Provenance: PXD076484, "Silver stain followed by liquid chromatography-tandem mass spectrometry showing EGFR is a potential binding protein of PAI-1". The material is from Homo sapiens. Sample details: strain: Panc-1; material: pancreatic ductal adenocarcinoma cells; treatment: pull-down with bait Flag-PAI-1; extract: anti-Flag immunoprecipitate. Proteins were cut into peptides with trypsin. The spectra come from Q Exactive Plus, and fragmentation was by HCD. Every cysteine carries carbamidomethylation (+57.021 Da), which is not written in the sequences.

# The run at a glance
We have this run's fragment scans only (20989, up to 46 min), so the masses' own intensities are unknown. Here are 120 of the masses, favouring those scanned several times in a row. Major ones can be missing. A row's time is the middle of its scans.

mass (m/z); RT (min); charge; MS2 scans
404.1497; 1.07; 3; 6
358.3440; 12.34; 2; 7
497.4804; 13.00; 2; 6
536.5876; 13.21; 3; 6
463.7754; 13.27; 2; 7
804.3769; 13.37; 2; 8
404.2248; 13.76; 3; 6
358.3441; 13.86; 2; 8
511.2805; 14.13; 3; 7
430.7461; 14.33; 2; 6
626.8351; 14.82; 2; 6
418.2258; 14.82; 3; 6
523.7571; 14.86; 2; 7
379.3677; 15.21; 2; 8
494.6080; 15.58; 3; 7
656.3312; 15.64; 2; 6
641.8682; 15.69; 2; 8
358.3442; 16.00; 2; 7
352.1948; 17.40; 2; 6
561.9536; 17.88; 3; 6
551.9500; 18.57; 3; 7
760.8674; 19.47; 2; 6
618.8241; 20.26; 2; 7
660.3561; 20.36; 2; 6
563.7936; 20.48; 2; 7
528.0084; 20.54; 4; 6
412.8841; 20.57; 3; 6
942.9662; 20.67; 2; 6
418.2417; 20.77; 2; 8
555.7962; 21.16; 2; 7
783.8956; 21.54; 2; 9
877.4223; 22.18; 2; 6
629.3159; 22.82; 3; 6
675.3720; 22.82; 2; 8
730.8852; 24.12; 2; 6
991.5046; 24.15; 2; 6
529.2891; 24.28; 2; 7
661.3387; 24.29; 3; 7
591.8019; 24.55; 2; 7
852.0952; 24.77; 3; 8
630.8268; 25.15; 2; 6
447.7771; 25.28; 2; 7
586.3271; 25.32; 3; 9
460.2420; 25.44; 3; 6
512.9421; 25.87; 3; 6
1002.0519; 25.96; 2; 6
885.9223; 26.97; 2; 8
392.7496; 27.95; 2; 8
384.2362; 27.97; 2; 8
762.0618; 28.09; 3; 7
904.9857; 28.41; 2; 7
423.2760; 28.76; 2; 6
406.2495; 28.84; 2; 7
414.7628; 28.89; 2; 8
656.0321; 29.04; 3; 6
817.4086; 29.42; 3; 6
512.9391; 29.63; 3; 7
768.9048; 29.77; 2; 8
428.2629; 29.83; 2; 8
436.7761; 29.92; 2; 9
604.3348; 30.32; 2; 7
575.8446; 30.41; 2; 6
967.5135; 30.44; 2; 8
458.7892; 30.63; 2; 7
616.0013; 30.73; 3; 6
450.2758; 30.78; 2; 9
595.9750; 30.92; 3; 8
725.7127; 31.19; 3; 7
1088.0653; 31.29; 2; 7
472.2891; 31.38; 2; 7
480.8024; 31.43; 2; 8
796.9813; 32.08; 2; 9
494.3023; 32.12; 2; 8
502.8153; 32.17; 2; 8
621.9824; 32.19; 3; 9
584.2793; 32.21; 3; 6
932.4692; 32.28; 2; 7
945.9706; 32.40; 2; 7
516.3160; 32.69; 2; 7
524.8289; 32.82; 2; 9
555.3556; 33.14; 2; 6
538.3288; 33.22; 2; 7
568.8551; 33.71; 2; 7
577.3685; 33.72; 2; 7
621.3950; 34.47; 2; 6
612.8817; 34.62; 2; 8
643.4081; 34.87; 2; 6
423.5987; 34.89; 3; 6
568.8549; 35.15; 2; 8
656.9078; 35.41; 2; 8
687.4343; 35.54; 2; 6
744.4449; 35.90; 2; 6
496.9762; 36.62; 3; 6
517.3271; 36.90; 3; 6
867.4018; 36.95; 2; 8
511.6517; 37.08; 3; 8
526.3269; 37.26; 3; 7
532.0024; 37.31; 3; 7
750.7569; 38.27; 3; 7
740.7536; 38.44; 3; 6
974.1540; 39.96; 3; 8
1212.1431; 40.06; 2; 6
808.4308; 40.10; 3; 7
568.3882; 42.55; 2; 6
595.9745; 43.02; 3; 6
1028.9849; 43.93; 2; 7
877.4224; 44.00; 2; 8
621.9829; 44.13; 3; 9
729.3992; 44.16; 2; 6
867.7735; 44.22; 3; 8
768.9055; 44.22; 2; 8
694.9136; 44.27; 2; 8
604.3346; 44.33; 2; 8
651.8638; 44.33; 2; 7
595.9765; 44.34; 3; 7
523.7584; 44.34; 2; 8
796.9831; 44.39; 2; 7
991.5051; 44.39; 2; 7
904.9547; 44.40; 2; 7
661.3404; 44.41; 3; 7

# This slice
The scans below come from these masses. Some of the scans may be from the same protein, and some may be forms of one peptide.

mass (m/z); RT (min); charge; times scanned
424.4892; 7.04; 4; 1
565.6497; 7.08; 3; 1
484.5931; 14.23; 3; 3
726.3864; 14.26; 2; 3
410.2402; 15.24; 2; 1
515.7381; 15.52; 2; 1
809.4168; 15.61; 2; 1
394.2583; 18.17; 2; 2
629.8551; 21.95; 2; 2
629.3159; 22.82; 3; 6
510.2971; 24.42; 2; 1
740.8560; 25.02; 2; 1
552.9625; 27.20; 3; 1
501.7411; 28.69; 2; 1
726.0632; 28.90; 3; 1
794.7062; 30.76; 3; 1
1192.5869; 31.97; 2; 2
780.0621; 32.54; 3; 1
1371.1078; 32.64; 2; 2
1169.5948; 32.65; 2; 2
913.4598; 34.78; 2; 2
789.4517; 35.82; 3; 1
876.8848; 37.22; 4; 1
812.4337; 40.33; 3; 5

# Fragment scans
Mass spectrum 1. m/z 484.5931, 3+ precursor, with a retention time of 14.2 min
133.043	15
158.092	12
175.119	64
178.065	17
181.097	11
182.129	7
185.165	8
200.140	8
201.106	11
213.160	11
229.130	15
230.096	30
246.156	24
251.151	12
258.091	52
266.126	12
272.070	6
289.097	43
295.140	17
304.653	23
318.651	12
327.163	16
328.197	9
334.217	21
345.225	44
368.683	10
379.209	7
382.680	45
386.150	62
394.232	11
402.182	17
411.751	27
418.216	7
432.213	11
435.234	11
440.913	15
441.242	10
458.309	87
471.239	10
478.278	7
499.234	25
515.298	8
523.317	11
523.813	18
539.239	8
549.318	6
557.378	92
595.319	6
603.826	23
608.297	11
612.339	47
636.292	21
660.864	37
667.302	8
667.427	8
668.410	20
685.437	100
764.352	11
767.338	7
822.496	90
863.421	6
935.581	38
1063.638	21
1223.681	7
Peak labels: 685.44 y(6)+, 557.38 y(5)+, 822.50 y(7)+, 458.31 y(4)+, 175.12 y(1)+, 386.15 int. PCQ, 258.09 int. PC, 612.34 y(10)++, 345.23 y(3)+, 289.10 int. CQ, 935.58 y(8)+, 660.86 y(11)++, 230.10 int. PC-CO, 411.75 y(7)++, 499.23 int. PCQL, 246.16 y(2)+, 603.83 y(10)-NH3++, 636.29 int. PCQLH, 1063.64 y(9)+, 668.41 y(6)-NH3+, 523.81 y(9)-NH3++, 402.18 int. CQL, 229.13 y(2)-NH3+, 440.91 y(11)+++, 133.04 Imm-C(cam), 251.15 int. LH, 266.13 int. HQ, 158.09 y(1)-NH3+, 213.16 int. VI, 764.35 int. PCQLHQ, 201.11 a(2)+, 328.20 y(3)-NH3+, 539.24 int. CQLH, 185.17 int. VI-CO, 767.34 b(6)+, 379.21 int. QLH, 478.28 int. LHQV, 1223.68 y(10)+
Proposed peptides:
1. MPCQLHQVIVAR | 0.99
Source protein: Calpain-2 catalytic subunit (CAPN2, P17655)

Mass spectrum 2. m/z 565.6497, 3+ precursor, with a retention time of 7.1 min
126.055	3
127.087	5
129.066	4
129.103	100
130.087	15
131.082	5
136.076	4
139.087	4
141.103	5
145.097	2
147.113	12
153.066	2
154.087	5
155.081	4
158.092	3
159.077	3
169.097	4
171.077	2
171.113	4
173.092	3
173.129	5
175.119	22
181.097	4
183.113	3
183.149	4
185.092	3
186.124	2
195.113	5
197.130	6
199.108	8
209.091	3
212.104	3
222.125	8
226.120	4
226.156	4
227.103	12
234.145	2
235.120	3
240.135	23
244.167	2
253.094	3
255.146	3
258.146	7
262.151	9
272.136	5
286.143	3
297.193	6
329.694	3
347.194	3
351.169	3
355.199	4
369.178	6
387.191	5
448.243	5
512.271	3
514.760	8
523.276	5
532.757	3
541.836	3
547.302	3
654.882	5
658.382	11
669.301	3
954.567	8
Peak labels: 129.10 y(1)-H2O+, 240.14 b(2)-H2O+, 130.09 y(1)-NH3+, 147.11 y(1)+, 658.38 y(6)+, 954.57 y(9)+, 258.15 b(2)+, 369.18 b(3)-H2O+, 297.19 int. KPA, 654.88 y(12)++, 448.24 y(4)+, 387.19 b(3)+, 355.20 int. KEP, 329.69 y(6)++, 185.09 b(3)-H2O++, 512.27 int. PLTAE, 347.19 y(3)+, 541.84 y(10)++
Proposed peptides:
1. EKEPEKPAKPLTAEK | 0.99
Source protein: Stromal membrane-associated protein 1 (SMAP1, Q8IYB5)

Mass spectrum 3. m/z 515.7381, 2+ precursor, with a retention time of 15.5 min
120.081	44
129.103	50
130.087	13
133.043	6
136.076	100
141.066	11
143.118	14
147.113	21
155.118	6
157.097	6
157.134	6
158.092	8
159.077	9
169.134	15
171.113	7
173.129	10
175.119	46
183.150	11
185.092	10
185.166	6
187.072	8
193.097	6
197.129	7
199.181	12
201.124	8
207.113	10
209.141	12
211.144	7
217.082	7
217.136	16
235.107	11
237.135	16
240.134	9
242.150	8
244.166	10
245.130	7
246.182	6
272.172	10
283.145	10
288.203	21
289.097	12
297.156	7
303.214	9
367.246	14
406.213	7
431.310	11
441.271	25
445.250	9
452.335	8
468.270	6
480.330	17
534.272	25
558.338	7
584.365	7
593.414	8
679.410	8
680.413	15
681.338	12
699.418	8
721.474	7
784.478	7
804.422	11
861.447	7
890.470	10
Peak labels: 136.08 Imm-Y, 129.10 y(1)-H2O+, 120.08 Imm-F, 534.27 y(5)+, 147.11 y(1)+, 130.09 y(1)-NH3+, 289.10 int. GAC, 681.34 y(6)+, 159.08 a(2)+, 187.07 b(2)+, 406.21 y(3)+, 133.04 Imm-C(cam), 246.18 y(2)+
Proposed peptides:
1. ADYFGACVK | 0.99
Source protein: LIM domain-containing protein 1 (LIMD1, Q9UGP4)

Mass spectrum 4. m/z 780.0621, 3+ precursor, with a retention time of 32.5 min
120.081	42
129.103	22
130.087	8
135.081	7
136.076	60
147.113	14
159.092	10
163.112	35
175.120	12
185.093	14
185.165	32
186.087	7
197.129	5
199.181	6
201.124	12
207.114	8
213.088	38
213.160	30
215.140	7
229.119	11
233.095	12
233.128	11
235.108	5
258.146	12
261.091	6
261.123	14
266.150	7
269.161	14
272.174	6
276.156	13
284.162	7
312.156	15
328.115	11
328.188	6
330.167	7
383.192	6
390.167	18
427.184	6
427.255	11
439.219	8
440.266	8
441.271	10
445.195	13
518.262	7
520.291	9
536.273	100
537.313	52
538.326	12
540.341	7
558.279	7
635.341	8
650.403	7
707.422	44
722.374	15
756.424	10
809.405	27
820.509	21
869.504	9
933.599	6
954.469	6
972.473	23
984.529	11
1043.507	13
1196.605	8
Peak labels: 536.27 y(4)+, 136.08 Imm-Y, 213.09 int. DP, 185.17 a(2)+, 213.16 b(2)+, 809.41 y(7)+, 972.47 y(8)+, 129.10 y(1)-H2O+, 390.17 int. PYE, 312.16 int. PDV, 722.37 y(6)+, 261.12 int. PY, 147.11 y(1)+, 185.09 int. DP-CO, 1043.51 y(9)+, 276.16 y(2)+, 445.20 int. DLTD, 201.12 int. DL-CO, 258.15 y(2)-H2O+, 328.12 int. DPD, 233.13 int. PY-CO, 229.12 int. DL, 427.26 b(4)+, 984.53 b(9)+, 869.50 b(8)+, 635.34 y(5)+, 207.11 int. AY-CO, 439.22 y(3)+, 130.09 y(1)-NH3+, 1196.61 b(11)+, 540.34 b(5)+, 284.16 int. SVP, 330.17 int. DLT, 266.15 int. SVP-H2O, 518.26 y(4)-H2O+, 215.14 int. LT, 328.19 int. VDL, 427.18 int. DPDV, 383.19 int. PDVA, 235.11 int. AY, 197.13 int. VP
Proposed peptides:
1. LVVDLTDIDPDVAYSSVPYEK | 0.99
Source protein: Leukotriene A-4 hydrolase (LTA4H, P09960)
Another precursor seems to contribute: EMAGDNKLLGQFTLIGIPPAPR, 3+, precursor 780.09. Ions: 175.12 y(1)+, 261.09 b(2)+, 272.17 y(2)+, 440.27 y(4)+, 537.31 y(5)+, 650.40 y(6)+, 707.42 y(7)+, 820.51 y(8)+

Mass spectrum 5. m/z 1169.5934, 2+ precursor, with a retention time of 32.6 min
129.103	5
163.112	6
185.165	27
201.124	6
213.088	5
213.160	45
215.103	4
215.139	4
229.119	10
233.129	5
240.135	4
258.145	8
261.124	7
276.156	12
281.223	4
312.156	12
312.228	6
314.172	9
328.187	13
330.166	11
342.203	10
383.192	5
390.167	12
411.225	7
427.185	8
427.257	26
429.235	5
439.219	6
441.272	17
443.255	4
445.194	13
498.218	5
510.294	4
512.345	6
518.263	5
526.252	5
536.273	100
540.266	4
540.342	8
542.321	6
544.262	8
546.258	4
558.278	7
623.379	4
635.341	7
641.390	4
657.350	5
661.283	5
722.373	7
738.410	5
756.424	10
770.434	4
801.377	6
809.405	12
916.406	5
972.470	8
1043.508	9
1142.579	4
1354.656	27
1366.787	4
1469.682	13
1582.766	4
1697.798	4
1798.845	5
Same neutral mass as scan 4, in a different charge state and at about the same time. Shared peaks include that scan's y(2)+, y(3)+, y(4)+, y(5)+, y(6)+, y(7)+, y(8)+ and y(9)+.
Peak labels: 536.27 y(4)+, 213.16 b(2)+, 1354.66 y(12)+, 185.17 a(2)+, 427.26 b(4)+, 1469.68 y(13)+, 328.19 int. VDL, 445.19 int. DLTD, 390.17 int. PYE, 312.16 int. PDV, 809.41 y(7)+, 276.16 y(2)+, 330.17 int. DLT, 229.12 int. DL, 1043.51 y(9)+, 314.17 int. VVD, 972.47 y(8)+, 258.15 y(2)-H2O+, 540.34 b(5)+, 427.19 int. DPDV, 635.34 y(5)+, 722.37 y(6)+, 261.12 int. PY, 512.35 a(5)+, 439.22 y(3)+, 201.12 int. DL-CO, 312.23 b(3)+, 429.24 int. VDLT, 233.13 int. PY-CO, 383.19 int. PDVA, 518.26 y(4)-H2O+, 1798.85 y(16)+, 129.10 y(1)-H2O+, 738.41 b(7)-H2O+, 213.09 int. DP, 1697.80 y(15)+, 215.10 int. VD, 546.26 int. PDVAY, 443.26 int. LTDI, 1142.58 y(10)+, 641.39 b(6)+, 215.14 int. LT, 1582.77 y(14)+, 623.38 b(6)-H2O+
Proposed peptides:
1. LVVDLTDIDPDVAYSSVPYEK | 0.99
Source protein: Leukotriene A-4 hydrolase (LTA4H, P09960)

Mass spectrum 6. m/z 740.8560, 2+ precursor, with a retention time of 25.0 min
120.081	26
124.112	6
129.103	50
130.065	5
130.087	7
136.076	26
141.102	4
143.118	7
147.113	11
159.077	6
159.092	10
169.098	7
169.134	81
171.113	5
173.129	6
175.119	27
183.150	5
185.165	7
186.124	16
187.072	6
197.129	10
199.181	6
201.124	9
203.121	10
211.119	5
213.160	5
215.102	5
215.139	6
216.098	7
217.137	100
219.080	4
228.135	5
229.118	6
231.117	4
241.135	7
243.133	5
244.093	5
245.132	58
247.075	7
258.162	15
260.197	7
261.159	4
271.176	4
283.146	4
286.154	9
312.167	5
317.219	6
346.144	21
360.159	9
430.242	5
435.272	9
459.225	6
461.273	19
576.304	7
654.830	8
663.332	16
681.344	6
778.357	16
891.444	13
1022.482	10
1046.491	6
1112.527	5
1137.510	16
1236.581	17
Peak labels: 217.14 a(2)+, 245.13 b(2)+, 346.14 int. MVD, 461.27 y(5)+, 1236.58 y(12)+, 663.33 y(7)+, 1137.51 y(11)+, 778.36 y(8)+, 891.44 y(9)+, 1022.48 y(10)+, 360.16 int. DML, 260.20 y(2)+, 576.30 y(6)+, 317.22 y(3)+, 459.23 b(4)+
Proposed peptides:
1. IMVDMLDSDGSGKL | 0.99
Source protein: Calpain-2 catalytic subunit (CAPN2, P17655)

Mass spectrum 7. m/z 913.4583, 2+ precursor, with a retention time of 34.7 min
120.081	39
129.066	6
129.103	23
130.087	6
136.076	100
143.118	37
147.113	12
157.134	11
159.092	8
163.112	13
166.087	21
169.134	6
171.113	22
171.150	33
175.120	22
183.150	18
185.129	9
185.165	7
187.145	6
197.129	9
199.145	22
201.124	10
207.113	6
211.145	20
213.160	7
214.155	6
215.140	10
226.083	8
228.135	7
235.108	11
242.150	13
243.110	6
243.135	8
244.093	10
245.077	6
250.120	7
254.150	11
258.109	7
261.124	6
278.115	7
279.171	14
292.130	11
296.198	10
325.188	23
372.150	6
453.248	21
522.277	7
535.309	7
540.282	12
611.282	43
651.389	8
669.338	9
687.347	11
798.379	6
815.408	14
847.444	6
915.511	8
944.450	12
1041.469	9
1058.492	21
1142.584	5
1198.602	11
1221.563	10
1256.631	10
Peak labels: 136.08 Imm-Y, 120.08 Imm-F, 171.15 a(2)+, 325.19 int. PLN, 199.15 b(2)+, 453.25 int. PLNQ, 166.09 y(1)+, 279.17 y(2)+, 242.15 int. AGI, 540.28 int. PLNQS, 687.35 int. PLNQSF, 292.13 int. YAG, 296.20 b(3)+, 1256.63 b(11)+, 651.39 b(6)+, 372.15 int. QEN, 1142.58 b(10)+
Proposed peptides:
1. VVPLNQSFQENYAGIF | 0.85
Source protein: Calpain-2 catalytic subunit (CAPN2, P17655)

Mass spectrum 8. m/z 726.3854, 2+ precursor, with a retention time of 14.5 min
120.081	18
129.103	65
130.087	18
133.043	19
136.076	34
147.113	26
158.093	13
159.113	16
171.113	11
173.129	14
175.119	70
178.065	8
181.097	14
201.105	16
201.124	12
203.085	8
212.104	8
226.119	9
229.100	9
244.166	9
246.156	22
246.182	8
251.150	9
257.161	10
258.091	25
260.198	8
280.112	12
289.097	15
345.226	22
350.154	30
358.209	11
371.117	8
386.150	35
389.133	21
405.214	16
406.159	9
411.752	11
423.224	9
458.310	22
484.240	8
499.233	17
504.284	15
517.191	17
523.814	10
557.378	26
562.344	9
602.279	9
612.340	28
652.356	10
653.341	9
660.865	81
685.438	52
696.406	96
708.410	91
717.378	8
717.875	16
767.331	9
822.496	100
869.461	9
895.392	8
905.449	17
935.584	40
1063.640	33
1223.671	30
The same neutral mass as scan 1, at another charge and at about the same time. The peaks in common include that scan's y(6)+, y(7)+, y(7)++, y(8)+, y(9)+, y(10)+, y(10)++ and y(11)++.
Peak labels: 822.50 y(7)+, 660.87 y(11)++, 175.12 y(1)+, 685.44 y(6)+, 935.58 y(8)+, 386.15 int. PCQ, 1063.64 y(9)+, 1223.67 y(10)+, 612.34 y(10)++, 557.38 y(5)+, 258.09 int. PC, 458.31 y(4)+, 246.16 y(2)+, 345.23 y(3)+, 389.13 b(3)+, 133.04 Imm-C(cam), 499.23 int. PCQL, 517.19 b(4)+, 717.88 p-NH3++, 201.11 a(2)+, 289.10 int. CQ, 158.09 y(1)-NH3+, 411.75 y(7)++, 171.11 int. VA, 652.36 y(11)-NH3++, 523.81 y(9)-NH3++, 229.10 b(2)+, 767.33 b(6)+, 251.15 int. LH, 895.39 b(7)+, 717.38 p-H2O++
Proposed peptides:
1. MPCQLHQVIVAR | 0.99
Source protein: Calpain-2 catalytic subunit (CAPN2, P17655)

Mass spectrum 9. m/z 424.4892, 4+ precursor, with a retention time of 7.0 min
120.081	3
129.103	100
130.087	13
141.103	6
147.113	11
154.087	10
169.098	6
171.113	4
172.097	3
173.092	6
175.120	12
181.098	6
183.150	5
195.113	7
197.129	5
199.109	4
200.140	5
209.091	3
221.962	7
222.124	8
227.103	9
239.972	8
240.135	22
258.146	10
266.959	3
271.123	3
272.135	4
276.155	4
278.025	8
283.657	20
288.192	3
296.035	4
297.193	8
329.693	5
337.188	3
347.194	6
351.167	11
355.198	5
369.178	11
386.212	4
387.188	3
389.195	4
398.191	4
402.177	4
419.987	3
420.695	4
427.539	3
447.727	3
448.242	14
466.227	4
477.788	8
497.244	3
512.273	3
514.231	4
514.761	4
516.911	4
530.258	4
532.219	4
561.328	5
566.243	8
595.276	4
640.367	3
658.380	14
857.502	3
The same neutral mass as scan 2, in a different charge state and at about the same time. Shared peaks include scan 2's b(2)+, b(3)+, y(1)+, y(3)+, y(4)+, y(6)+ and y(6)++.
Peak labels: 129.10 y(1)-H2O+, 240.14 b(2)-H2O+, 448.24 y(4)+, 658.38 y(6)+, 130.09 y(1)-NH3+, 147.11 y(1)+, 369.18 b(3)-H2O+, 258.15 b(2)+, 297.19 int. KPA, 477.79 y(9)++, 347.19 y(3)+, 355.20 int. KEP, 329.69 y(6)++, 561.33 y(5)+, 276.16 y(2)+, 595.28 b(5)-H2O+, 466.23 b(4)-H2O+, 337.19 int. KEP-H2O, 640.37 y(6)-H2O+, 512.27 int. PLTAE, 857.50 y(8)+, 419.99 p-H2O++++, 387.19 b(3)+
Proposed peptides:
1. EKEPEKPAKPLTAEK | 0.99
Source protein: Stromal membrane-associated protein 1 (SMAP1, Q8IYB5)

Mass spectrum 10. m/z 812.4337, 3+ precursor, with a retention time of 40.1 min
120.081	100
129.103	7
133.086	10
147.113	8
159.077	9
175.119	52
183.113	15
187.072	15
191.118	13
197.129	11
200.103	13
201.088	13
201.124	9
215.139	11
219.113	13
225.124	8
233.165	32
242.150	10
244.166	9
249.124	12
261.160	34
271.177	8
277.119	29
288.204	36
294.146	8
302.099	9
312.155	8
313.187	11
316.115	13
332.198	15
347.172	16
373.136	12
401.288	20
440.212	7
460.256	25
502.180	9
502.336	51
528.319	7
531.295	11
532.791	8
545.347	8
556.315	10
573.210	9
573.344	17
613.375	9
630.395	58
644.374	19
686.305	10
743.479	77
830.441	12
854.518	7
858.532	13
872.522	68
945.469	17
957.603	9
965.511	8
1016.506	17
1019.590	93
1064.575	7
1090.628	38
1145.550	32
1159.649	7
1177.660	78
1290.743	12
Peak labels: 120.08 Imm-F, 1019.59 y(8)+, 1177.66 y(10)+, 743.48 y(6)+, 872.52 y(7)+, 630.40 y(5)+, 175.12 y(1)+, 502.34 y(4)+, 1090.63 y(9)+, 288.20 y(2)+, 261.16 b(2)+, 233.17 a(2)+, 1145.55 b(11)+, 277.12 int. FE, 460.26 b(4)+, 401.29 y(3)+, 644.37 b(6)+, 1016.51 b(10)+, 573.34 b(5)+, 945.47 b(9)+, 347.17 int. FAQ, 187.07 int. GE, 183.11 int. IS-H2O, 332.20 b(3)+, 200.10 int. AQ, 316.12 int. EDA, 219.11 int. FA, 191.12 int. FA-CO, 201.09 int. AE, 1290.74 y(11)+, 249.12 int. FE-CO, 373.14 int. AGED, 830.44 b(8)+, 313.19 int. AQL, 215.14 int. TI, 197.13 int. TI-H2O, 242.15 int. QL, 556.32 b(5)-NH3+, 302.10 int. GED, 159.08 int. SA, 201.12 int. IS, 545.35 a(5)+, 271.18 y(2)-NH3+, 854.52 y(7)-H2O+, 1159.65 y(10)-H2O+
Proposed peptides:
1. LFAQLAGEDAEISAFELQTILR | 0.99
Source protein: Calpain-2 catalytic subunit (CAPN2, P17655)

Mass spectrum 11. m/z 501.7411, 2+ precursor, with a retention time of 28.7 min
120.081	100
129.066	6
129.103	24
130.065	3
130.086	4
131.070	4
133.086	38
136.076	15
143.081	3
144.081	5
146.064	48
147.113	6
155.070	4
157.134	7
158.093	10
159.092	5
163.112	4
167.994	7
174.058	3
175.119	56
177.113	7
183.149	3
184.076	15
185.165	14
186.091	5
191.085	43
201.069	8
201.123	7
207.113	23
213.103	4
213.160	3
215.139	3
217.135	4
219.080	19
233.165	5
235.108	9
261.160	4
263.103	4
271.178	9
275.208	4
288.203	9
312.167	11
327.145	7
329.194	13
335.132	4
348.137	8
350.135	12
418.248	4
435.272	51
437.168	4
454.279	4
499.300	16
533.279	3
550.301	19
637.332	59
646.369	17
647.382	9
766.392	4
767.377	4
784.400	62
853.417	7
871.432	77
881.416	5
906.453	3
Peak labels: 120.08 Imm-F, 871.43 y(7)+, 784.40 y(6)+, 637.33 y(5)+, 175.12 y(1)+, 435.27 y(3)+, 191.09 a(2)+, 207.11 int. SF-CO, 219.08 b(2)+, 550.30 y(4)+, 350.14 int. FSD, 158.09 y(1)-NH3+, 235.11 int. SF, 288.20 y(2)+, 271.18 y(2)-NH3+, 348.14 b(3)-H2O+, 201.07 b(2)-H2O+, 853.42 y(7)-H2O+, 233.17 int. FL-CO, 418.25 y(3)-NH3+, 263.10 int. DF, 437.17 int. SFSD, 261.16 int. FL, 767.38 y(6)-NH3+, 766.39 y(6)-H2O+
Proposed peptides:
1. MSFSDFLR | 0.99
Source protein: Calpain-2 catalytic subunit (CAPN2, P17655)

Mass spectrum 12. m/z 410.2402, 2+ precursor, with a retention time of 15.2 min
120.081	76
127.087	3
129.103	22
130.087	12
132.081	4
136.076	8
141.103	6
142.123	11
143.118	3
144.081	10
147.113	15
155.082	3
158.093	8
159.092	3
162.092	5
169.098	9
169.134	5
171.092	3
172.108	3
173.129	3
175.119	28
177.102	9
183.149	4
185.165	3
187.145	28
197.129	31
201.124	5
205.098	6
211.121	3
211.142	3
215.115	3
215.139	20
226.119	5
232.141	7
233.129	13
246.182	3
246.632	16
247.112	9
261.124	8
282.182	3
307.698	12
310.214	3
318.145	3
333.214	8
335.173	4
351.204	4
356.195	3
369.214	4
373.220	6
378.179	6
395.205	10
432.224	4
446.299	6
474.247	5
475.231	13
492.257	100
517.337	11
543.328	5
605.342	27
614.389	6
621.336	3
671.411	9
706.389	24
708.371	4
Peak labels: 492.26 y(4)+, 197.13 b(2)-H2O+, 187.15 a(2)+, 175.12 y(1)+, 605.34 y(5)+, 706.39 y(6)+, 215.14 b(2)+, 246.63 y(4)++, 475.23 y(4)-NH3+, 233.13 int. PY-CO, 395.21 y(3)+, 136.08 Imm-Y, 261.12 int. PY, 158.09 y(1)-NH3+, 232.14 y(2)+, 378.18 y(3)-NH3+, 474.25 y(4)-H2O+, 183.15 int. IP-CO, 318.15 int. PYG, 215.12 y(2)-NH3+, 310.21 b(3)-H2O+, 211.14 int. IP
Proposed peptides:
1. ITIPYGR | 0.99
Source protein: Nuclear RNA export factor 1 (NXF1, Q9UBU9)
Another precursor seems to contribute: FGPALSVK, 2+, precursor 409.74. Ions: 147.11 y(1)+, 205.10 b(2)+, 246.18 y(2)+, 333.21 y(3)+, 446.30 y(4)+, 517.34 y(5)+, 614.39 y(6)+, 671.41 y(7)+

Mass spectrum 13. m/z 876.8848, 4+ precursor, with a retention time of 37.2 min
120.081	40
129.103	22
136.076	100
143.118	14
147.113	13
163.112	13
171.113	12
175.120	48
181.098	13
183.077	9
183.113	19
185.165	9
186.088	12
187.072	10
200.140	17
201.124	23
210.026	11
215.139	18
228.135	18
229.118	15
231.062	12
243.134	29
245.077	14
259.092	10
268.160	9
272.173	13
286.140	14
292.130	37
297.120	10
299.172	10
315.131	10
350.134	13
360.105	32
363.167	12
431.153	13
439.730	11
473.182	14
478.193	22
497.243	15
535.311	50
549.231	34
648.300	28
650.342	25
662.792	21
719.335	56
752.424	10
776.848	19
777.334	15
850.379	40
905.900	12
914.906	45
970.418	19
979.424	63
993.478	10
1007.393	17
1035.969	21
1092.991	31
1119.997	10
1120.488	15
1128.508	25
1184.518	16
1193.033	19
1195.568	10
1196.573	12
Peak labels: 136.08 Imm-Y, 979.42 y(16)++, 719.34 y(12)++, 535.31 y(4)+, 175.12 y(1)+, 914.91 y(15)++, 120.08 Imm-F, 850.38 y(14)++, 292.13 int. YQ, 549.23 b(5)+, 360.11 int. DDE, 1092.99 y(18)++, 243.13 int. EI, 648.30 b(6)+, 1128.51 y(19)++, 650.34 y(5)+, 201.12 int. IS, 478.19 b(4)+, 1035.97 y(17)++, 662.79 y(11)++, 776.85 y(13)++, 1193.03 y(20)++, 183.11 int. IS-H2O, 970.42 y(16)-H2O++, 228.14 int. NL, 215.14 int. EI-CO, 1007.39 b(9)+, 200.14 int. NL-CO, 1184.52 y(20)-NH3++, 229.12 int. DI, 497.24 y(8)++, 1120.49 b(10)+, 143.12 int. AV-CO, 245.08 int. DE, 286.14 int. AVD, 350.13 b(3)+, 231.06 int. DD, 186.09 int. AN, 905.90 y(15)-H2O++, 171.11 int. AV, 363.17 int. YQA, 439.73 y(7)++, 259.09 int. EE, 187.07 b(2)+, 315.13 int. EAN, 299.17 int. QAV, 297.12 int. EAN-H2O, 1120.00 y(19)-NH3++, 993.48 y(8)+, 268.16 y(4)++
Proposed peptides:
1. ADYQAVDDEIEANLEEFDISEDDIDDGFRR | 0.99
Source protein: Calpain-2 catalytic subunit (CAPN2, P17655)

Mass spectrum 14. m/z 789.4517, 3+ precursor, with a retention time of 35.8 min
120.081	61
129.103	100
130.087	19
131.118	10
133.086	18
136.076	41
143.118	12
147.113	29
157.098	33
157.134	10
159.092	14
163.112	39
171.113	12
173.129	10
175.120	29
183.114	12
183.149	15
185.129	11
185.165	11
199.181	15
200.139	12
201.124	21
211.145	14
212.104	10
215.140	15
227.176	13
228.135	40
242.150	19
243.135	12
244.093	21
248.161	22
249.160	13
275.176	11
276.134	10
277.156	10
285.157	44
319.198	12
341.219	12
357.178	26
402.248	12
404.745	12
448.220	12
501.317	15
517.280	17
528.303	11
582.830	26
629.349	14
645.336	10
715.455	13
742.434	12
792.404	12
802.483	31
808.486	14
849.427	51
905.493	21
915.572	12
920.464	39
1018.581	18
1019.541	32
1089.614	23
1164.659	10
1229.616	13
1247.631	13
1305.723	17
Peak labels: 129.10 y(1)-H2O+, 136.08 Imm-Y, 147.11 y(1)+, 582.83 b(10)++, 1089.61 y(9)+, 905.49 y(7)+, 130.09 y(1)-NH3+, 1018.58 y(8)+, 808.49 b(7)+, 629.35 y(5)+, 404.75 b(7)++, 742.43 y(6)+, 528.30 y(4)+, 1164.66 b(10)+
Proposed peptides:
1. KRPNQALLENIALYLTHMLK | 0.90
Source protein: Cysteine--tRNA ligase, cytoplasmic (CARS1, P49589)

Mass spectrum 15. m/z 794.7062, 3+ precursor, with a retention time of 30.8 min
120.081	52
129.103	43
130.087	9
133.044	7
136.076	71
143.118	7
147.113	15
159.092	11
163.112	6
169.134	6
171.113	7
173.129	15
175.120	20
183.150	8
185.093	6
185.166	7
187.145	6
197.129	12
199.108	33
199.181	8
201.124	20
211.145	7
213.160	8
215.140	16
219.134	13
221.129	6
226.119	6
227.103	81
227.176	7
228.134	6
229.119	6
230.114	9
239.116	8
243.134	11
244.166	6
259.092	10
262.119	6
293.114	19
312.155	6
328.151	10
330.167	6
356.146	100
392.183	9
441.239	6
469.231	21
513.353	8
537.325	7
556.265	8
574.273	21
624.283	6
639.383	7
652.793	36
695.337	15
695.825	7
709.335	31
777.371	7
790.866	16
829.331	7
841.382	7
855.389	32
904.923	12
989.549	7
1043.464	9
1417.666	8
Peak labels: 356.15 int. PEE, 136.08 Imm-Y, 120.08 Imm-F, 652.79 b(12)++, 855.39 b(15)++, 709.34 b(13)++, 469.23 int. PEEL, 574.27 y(5)+, 201.12 y(2)-H2O+, 790.87 b(14)++, 219.13 y(2)+, 904.92 b(16)++, 1043.46 b(9)+, 392.18 int. YEV, 1417.67 b(13)+, 556.27 y(5)-H2O+, 829.33 b(7)+, 330.17 y(3)-H2O+, 624.28 b(11)++, 262.12 int. GFG
Proposed peptides:
1. KMGEDMHTIGFGIYEVPEELS | 0.90
Source protein: Calpain-2 catalytic subunit (CAPN2, P17655)

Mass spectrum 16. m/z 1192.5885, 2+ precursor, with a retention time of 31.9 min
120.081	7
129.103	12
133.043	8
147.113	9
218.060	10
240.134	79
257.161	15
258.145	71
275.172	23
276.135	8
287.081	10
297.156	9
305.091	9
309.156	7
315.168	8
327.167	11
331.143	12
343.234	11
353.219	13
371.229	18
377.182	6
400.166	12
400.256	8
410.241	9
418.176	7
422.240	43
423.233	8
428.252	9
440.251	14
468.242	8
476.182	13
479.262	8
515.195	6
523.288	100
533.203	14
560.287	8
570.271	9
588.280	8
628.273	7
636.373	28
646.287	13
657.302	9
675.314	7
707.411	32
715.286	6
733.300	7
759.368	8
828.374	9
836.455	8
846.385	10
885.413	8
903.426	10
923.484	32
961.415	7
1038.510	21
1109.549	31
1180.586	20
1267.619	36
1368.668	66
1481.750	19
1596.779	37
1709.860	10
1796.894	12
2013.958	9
Peak labels: 523.29 y(4)+, 240.13 b(3)-H2O+, 258.15 b(3)+, 1368.67 y(13)+, 422.24 y(3)+, 1596.78 y(15)+, 1267.62 y(12)+, 707.41 y(6)+, 923.48 y(8)+, 1109.55 y(10)+, 636.37 y(5)+, 275.17 y(2)+, 1038.51 y(9)+, 1180.59 y(11)+, 1481.75 y(14)+, 371.23 b(4)+, 257.16 y(2)-H2O+, 476.18 int. CSID, 353.22 b(4)-H2O+, 1796.89 y(17)+, 129.10 y(1)-H2O+, 331.14 int. LGC, 343.23 a(4)+, 218.06 int. GC, 903.43 b(9)+, 287.08 int. GCS-H2O, 1709.86 y(16)+, 570.27 b(6)-H2O+, 2013.96 y(19)+, 657.30 b(7)-H2O+, 428.25 b(5)+, 410.24 b(5)-H2O+, 305.09 int. GCS, 147.11 y(1)+, 588.28 b(6)+, 560.29 a(6)+, 400.26 a(5)+, 133.04 Imm-C(cam), 276.14 int. FQ, 885.41 b(9)-H2O+, 836.46 y(7)+, 675.31 b(7)+, 120.08 Imm-F, 418.18 int. LGCS, 377.18 int. TFQ
Proposed peptides:
1. GSLLGCSIDITSAADSEAITFQK | 0.99
Source protein: Calpain-2 catalytic subunit (CAPN2, P17655)

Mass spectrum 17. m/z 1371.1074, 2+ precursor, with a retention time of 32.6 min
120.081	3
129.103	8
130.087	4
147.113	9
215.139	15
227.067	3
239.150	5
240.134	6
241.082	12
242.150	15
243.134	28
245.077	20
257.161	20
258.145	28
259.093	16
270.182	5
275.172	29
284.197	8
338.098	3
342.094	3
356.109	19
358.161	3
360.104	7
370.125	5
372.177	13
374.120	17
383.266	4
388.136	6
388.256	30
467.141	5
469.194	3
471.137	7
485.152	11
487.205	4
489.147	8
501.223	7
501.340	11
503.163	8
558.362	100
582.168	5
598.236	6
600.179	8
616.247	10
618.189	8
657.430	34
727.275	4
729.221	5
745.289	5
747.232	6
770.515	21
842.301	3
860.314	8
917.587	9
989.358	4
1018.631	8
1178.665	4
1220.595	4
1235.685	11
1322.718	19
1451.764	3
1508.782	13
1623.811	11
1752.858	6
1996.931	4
Peak labels: 558.36 y(5)+, 657.43 y(6)+, 388.26 y(3)+, 275.17 y(2)+, 258.15 y(2)-NH3+, 243.13 b(2)+, 770.52 y(7)+, 245.08 int. ED, 257.16 y(2)-H2O+, 356.11 int. EED-H2O, 1322.72 y(12)+, 374.12 int. EED, 259.09 int. EE, 215.14 a(2)+, 242.15 int. IQ, 1508.78 y(14)+, 372.18 b(3)+, 241.08 int. EE-H2O, 501.34 y(4)+, 1623.81 y(15)+, 1235.69 y(11)+, 616.25 b(5)+, 917.59 y(8)+, 147.11 y(1)+, 860.31 b(7)+, 129.10 y(1)-H2O+, 284.20 int. GLI, 489.15 int. EDED, 1018.63 y(9)+, 503.16 int. EEED, 501.22 b(4)+, 360.10 int. DED, 388.14 int. EEE, 598.24 b(5)-H2O+, 1752.86 y(16)+, 745.29 b(6)+, 370.13 int. EEE-H2O, 270.18 int. LVG, 989.36 b(8)+, 727.28 b(6)-H2O+, 1178.67 y(10)+, 383.27 int. LVGL, 130.09 y(1)-NH3+, 1996.93 y(18)+, 842.30 b(7)-H2O+, 227.07 int. ED-H2O, 342.09 int. DED-H2O, 120.08 Imm-F, 1451.76 y(13)+
Proposed peptides:
1. LEEEDEDEEDGESGCTFLVGLIQK | 0.99
Source protein: Calpain-2 catalytic subunit (CAPN2, P17655)

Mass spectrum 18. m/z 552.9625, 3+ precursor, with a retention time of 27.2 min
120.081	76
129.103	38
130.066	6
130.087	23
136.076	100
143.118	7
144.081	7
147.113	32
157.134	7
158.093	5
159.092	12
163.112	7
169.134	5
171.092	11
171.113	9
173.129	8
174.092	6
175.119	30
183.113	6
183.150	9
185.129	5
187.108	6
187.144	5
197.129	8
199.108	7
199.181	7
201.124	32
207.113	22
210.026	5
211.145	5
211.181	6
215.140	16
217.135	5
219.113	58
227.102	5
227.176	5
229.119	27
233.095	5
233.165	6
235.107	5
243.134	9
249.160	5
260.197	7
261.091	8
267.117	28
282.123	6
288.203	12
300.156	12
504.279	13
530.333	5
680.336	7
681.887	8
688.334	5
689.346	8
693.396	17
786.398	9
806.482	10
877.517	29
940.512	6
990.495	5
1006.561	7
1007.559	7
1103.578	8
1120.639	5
Peak labels: 136.08 Imm-Y, 129.10 y(1)-H2O+, 147.11 y(1)+, 267.12 a(2)+, 130.09 y(1)-NH3+, 504.28 y(8)++, 681.89 y(11)++, 260.20 y(2)+, 1007.56 y(8)+, 1120.64 y(9)+
Proposed peptides:
1. YMELLALRDEYIK | 0.90
Source protein: Myotubularin (MTM1, Q13496)

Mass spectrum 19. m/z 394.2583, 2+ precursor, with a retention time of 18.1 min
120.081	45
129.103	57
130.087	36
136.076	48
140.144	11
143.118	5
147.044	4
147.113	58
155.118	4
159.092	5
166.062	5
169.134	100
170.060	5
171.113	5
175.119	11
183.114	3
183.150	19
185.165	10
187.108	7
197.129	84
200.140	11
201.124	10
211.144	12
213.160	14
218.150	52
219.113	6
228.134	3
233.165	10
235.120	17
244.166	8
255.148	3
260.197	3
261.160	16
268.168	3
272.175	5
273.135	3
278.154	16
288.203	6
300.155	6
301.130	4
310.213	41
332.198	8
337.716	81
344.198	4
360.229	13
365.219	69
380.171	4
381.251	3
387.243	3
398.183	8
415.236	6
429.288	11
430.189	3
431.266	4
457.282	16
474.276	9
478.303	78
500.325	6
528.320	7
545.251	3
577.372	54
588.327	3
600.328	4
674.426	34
Peak labels: 169.13 int. PV-CO, 197.13 int. PV, 337.72 y(6)++, 478.30 y(4)+, 365.22 y(3)+, 147.11 y(1)+, 129.10 y(1)-H2O+, 577.37 y(5)+, 218.15 y(2)+, 120.08 Imm-F, 310.21 b(3)+, 130.09 y(1)-NH3+, 674.43 y(6)+, 183.15 a(2)+, 261.16 int. IF, 457.28 int. PVIF, 213.16 int. VI, 360.23 int. VIF, 211.14 b(2)+, 200.14 y(2)-H2O+, 201.12 y(2)-NH3+, 233.17 int. IF-CO, 185.17 int. VI-CO, 332.20 int. IFA, 528.32 int. PVIFA, 219.11 int. FA, 431.27 int. VIFA
Proposed peptides:
1. LPVIFAK | 0.99
Source protein: EH domain-containing protein 2 (EHD2, Q9NZN4)

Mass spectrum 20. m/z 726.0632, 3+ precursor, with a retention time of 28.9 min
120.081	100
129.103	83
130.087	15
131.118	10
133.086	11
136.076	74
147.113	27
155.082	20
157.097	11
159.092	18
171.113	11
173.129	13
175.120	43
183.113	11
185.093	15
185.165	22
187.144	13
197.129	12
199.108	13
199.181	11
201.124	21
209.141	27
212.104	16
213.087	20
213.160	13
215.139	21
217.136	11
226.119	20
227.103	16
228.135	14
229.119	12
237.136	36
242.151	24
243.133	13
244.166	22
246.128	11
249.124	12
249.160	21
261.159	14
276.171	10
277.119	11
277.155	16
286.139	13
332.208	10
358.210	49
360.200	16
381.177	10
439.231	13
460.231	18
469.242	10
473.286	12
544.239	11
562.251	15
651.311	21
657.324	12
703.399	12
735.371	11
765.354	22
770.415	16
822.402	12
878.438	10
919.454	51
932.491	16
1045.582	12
Peak labels: 120.08 Imm-F, 129.10 y(1)-H2O+, 136.08 Imm-Y, 919.45 y(8)+, 358.21 y(3)+, 147.11 y(1)+, 460.23 y(8)++, 932.49 b(8)+, 130.09 y(1)-NH3+, 562.25 int. PSTFE, 261.16 y(2)+, 286.14 int. PST, 657.32 int. PPGEYI, 822.40 y(7)+, 1045.58 b(9)+, 544.24 int. PPGEY, 735.37 y(6)+, 469.24 y(4)-H2O+, 381.18 int. PPGE, 276.17 b(2)+
Proposed peptides:
1. FKLPPGEYILVPSTFEPNK | 0.99
Source protein: Calpain-2 catalytic subunit (CAPN2, P17655)

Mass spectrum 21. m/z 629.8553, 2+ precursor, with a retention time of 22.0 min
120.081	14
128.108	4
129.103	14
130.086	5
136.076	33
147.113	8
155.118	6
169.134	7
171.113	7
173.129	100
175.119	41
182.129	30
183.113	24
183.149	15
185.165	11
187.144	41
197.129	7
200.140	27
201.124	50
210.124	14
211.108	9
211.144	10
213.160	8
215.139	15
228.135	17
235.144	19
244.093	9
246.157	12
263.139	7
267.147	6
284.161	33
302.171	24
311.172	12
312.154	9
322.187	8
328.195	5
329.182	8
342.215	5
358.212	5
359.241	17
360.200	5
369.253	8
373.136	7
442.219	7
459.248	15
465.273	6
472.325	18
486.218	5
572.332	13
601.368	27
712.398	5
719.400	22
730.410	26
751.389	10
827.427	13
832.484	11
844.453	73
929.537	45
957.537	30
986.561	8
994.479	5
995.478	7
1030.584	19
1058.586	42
Peak labels: 173.13 a(2)+, 844.45 y(7)+, 201.12 b(2)+, 1058.59 y(9)+, 187.14 int. LT-CO, 175.12 y(1)+, 284.16 b(3)-H2O+, 957.54 y(8)+, 200.14 int. LN-CO, 601.37 y(5)+, 730.41 y(6)+, 183.11 b(2)-H2O+, 302.17 b(3)+, 472.33 y(4)+, 359.24 y(3)+, 228.14 int. LN, 215.14 int. LT, 827.43 y(7)-NH3+, 246.16 y(2)+, 311.17 int. TLN-H2O, 244.09 int. NE, 329.18 int. TLN, 197.13 int. LT-H2O, 373.14 int. NEE, 712.40 y(6)-H2O+, 342.22 y(3)-NH3+, 486.22 int. LNEE
Proposed peptides:
1. SLTLNEEILAR | 0.99
Source protein: Calpain-2 catalytic subunit (CAPN2, P17655)

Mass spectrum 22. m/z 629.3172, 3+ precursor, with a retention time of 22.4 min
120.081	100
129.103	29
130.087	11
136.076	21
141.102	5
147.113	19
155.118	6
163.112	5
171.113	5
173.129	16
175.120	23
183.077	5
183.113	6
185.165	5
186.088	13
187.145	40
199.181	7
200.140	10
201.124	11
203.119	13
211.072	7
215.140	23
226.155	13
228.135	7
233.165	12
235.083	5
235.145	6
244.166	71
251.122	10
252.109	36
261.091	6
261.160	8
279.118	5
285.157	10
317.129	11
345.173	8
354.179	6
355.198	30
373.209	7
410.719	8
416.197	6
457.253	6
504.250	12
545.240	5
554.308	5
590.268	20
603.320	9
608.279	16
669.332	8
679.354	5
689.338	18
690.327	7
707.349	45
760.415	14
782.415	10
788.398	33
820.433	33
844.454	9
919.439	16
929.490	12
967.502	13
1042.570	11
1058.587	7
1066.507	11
Peak labels: no assignments
Proposed peptides: none found

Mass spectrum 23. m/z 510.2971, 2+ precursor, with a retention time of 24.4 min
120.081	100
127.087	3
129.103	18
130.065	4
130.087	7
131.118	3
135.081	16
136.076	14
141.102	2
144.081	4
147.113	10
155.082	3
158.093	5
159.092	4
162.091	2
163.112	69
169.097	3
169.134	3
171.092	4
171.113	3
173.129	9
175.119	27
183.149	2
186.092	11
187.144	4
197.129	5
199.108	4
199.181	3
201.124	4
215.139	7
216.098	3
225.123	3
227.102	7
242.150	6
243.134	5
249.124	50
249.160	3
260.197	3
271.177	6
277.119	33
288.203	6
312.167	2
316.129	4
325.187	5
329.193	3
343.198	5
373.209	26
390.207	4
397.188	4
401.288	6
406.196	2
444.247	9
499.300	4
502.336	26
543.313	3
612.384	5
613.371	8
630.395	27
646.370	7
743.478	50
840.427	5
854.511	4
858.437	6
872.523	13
Compared with scan 10, the neutral mass is about 1415.70 Da lighter. Recurring here: scan 10's y(1)+, y(2)+, y(3)+, y(4)+, y(5)+, y(6)+ and y(7)+.
Peak labels: 120.08 Imm-F, 249.12 a(2)+, 743.48 y(6)+, 277.12 b(2)+, 630.40 y(5)+, 175.12 y(1)+, 502.34 y(4)+, 872.52 y(7)+, 613.37 y(5)-NH3+, 215.14 int. TI, 271.18 y(2)-NH3+, 401.29 y(3)+, 288.20 y(2)+, 242.15 int. LQ, 197.13 int. TI-H2O, 158.09 y(1)-NH3+, 343.20 int. LQT, 243.13 int. EL, 612.38 y(5)-H2O+, 325.19 int. LQT-H2O, 390.21 b(3)+, 854.51 y(7)-H2O+, 187.14 int. TI-CO, 225.12 int. EL-H2O
Proposed peptides:
1. FELQTILR | 0.99
Source protein: Calpain-2 catalytic subunit (CAPN2, P17655)

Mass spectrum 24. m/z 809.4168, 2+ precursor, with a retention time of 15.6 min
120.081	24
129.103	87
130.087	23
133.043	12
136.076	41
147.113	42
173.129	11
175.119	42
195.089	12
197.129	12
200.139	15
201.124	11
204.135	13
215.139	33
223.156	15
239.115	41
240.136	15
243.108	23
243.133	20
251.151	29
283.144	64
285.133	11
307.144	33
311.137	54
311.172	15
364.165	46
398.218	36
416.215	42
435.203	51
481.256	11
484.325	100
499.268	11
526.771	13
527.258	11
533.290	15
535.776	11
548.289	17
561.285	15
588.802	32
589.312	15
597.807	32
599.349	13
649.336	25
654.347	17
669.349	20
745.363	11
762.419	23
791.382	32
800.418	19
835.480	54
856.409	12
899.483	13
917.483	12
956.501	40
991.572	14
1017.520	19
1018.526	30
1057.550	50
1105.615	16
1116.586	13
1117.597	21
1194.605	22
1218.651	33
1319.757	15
Peak labels: 129.10 y(1)-H2O+, 283.14 a(2)+, 311.14 b(2)+, 435.20 y(4)+, 1057.55 y(10)+, 364.17 y(3)+, 147.11 y(1)+, 136.08 Imm-Y, 239.12 int. HT, 956.50 y(9)+, 215.14 int. LT, 307.14 y(2)+, 588.80 y(11)-H2O++, 597.81 y(11)++, 251.15 int. LH, 649.34 y(6)+, 120.08 Imm-F, 762.42 y(7)+, 130.09 y(1)-NH3+, 1194.61 y(11)+, 654.35 y(12)++, 548.29 y(5)+, 561.29 b(4)+, 223.16 int. LH-CO, 533.29 a(4)+, 899.48 y(8)+, 526.77 b(9)-H2O++, 133.04 Imm-C(cam), 856.41 b(7)+, 195.09 int. GH, 197.13 int. LT-H2O, 535.78 b(9)++
Proposed peptides:
1. YFLHTGHLTIAGCK | 0.99
Source protein: Cysteine--tRNA ligase, cytoplasmic (CARS1, P49589)
Another precursor seems to contribute: IFHTVTTTDDPVIR, 2+, precursor 807.93. Ions: 175.12 y(1)+, 398.22 b(3)+, 484.33 y(4)+, 499.27 b(4)+, 599.35 y(5)+, 1017.52 y(9)+, 1116.59 y(10)+

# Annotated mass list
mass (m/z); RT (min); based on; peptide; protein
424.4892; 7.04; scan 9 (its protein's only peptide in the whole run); EKEPEKPAKPLTAEK; SMAP1 (rests on one peptide)
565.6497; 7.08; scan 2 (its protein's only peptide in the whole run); EKEPEKPAKPLTAEK; SMAP1 (rests on one peptide)
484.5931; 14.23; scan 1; MPCQLHQVIVAR; CAPN2
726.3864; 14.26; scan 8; MPCQLHQVIVAR; CAPN2
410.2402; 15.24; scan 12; ITIPYGR; NXF1
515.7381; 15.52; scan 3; ADYFGACVK; LIMD1
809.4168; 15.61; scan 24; YFLHTGHLTIAGCK; CARS1
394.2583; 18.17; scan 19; LPVIFAK; EHD2
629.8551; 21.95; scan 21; SLTLNEEILAR; CAPN2
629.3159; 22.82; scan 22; unknown; -
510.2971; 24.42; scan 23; FELQTILR; CAPN2
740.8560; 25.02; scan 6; IMVDMLDSDGSGKL; CAPN2
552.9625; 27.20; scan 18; YMELLALRDEYIK; MTM1
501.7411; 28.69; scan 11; MSFSDFLR; CAPN2
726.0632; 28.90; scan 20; FKLPPGEYILVPSTFEPNK; CAPN2
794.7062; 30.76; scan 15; KMGEDMHTIGFGIYEVPEELS; CAPN2
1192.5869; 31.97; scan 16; GSLLGCSIDITSAADSEAITFQK; CAPN2
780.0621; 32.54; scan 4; LVVDLTDIDPDVAYSSVPYEK; LTA4H
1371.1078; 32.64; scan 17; LEEEDEDEEDGESGCTFLVGLIQK; CAPN2
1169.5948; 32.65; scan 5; LVVDLTDIDPDVAYSSVPYEK; LTA4H
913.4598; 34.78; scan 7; VVPLNQSFQENYAGIF; CAPN2
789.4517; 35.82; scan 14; KRPNQALLENIALYLTHMLK; CARS1
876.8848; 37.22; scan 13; ADYQAVDDEIEANLEEFDISEDDIDDGFRR; CAPN2
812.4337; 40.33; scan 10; LFAQLAGEDAEISAFELQTILR; CAPN2

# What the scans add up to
- Scans 1, 6, 7, 8, 10, 11, 13, 15, 16, 17, 20, 21 and 23: 12 peptides of Calpain-2 catalytic subunit (CAPN2, P17655). These scans cover residues 113-139, 235-257, 326-333, 391-414, 421-441, 475-493, 507-558, 579-592 and 638-649 of its 700 residues.
- Scans 14 and 24: 2 peptides of Cysteine--tRNA ligase, cytoplasmic (CARS1, P49589). These scans cover residues 393-406 and 537-556 of its 748 residues.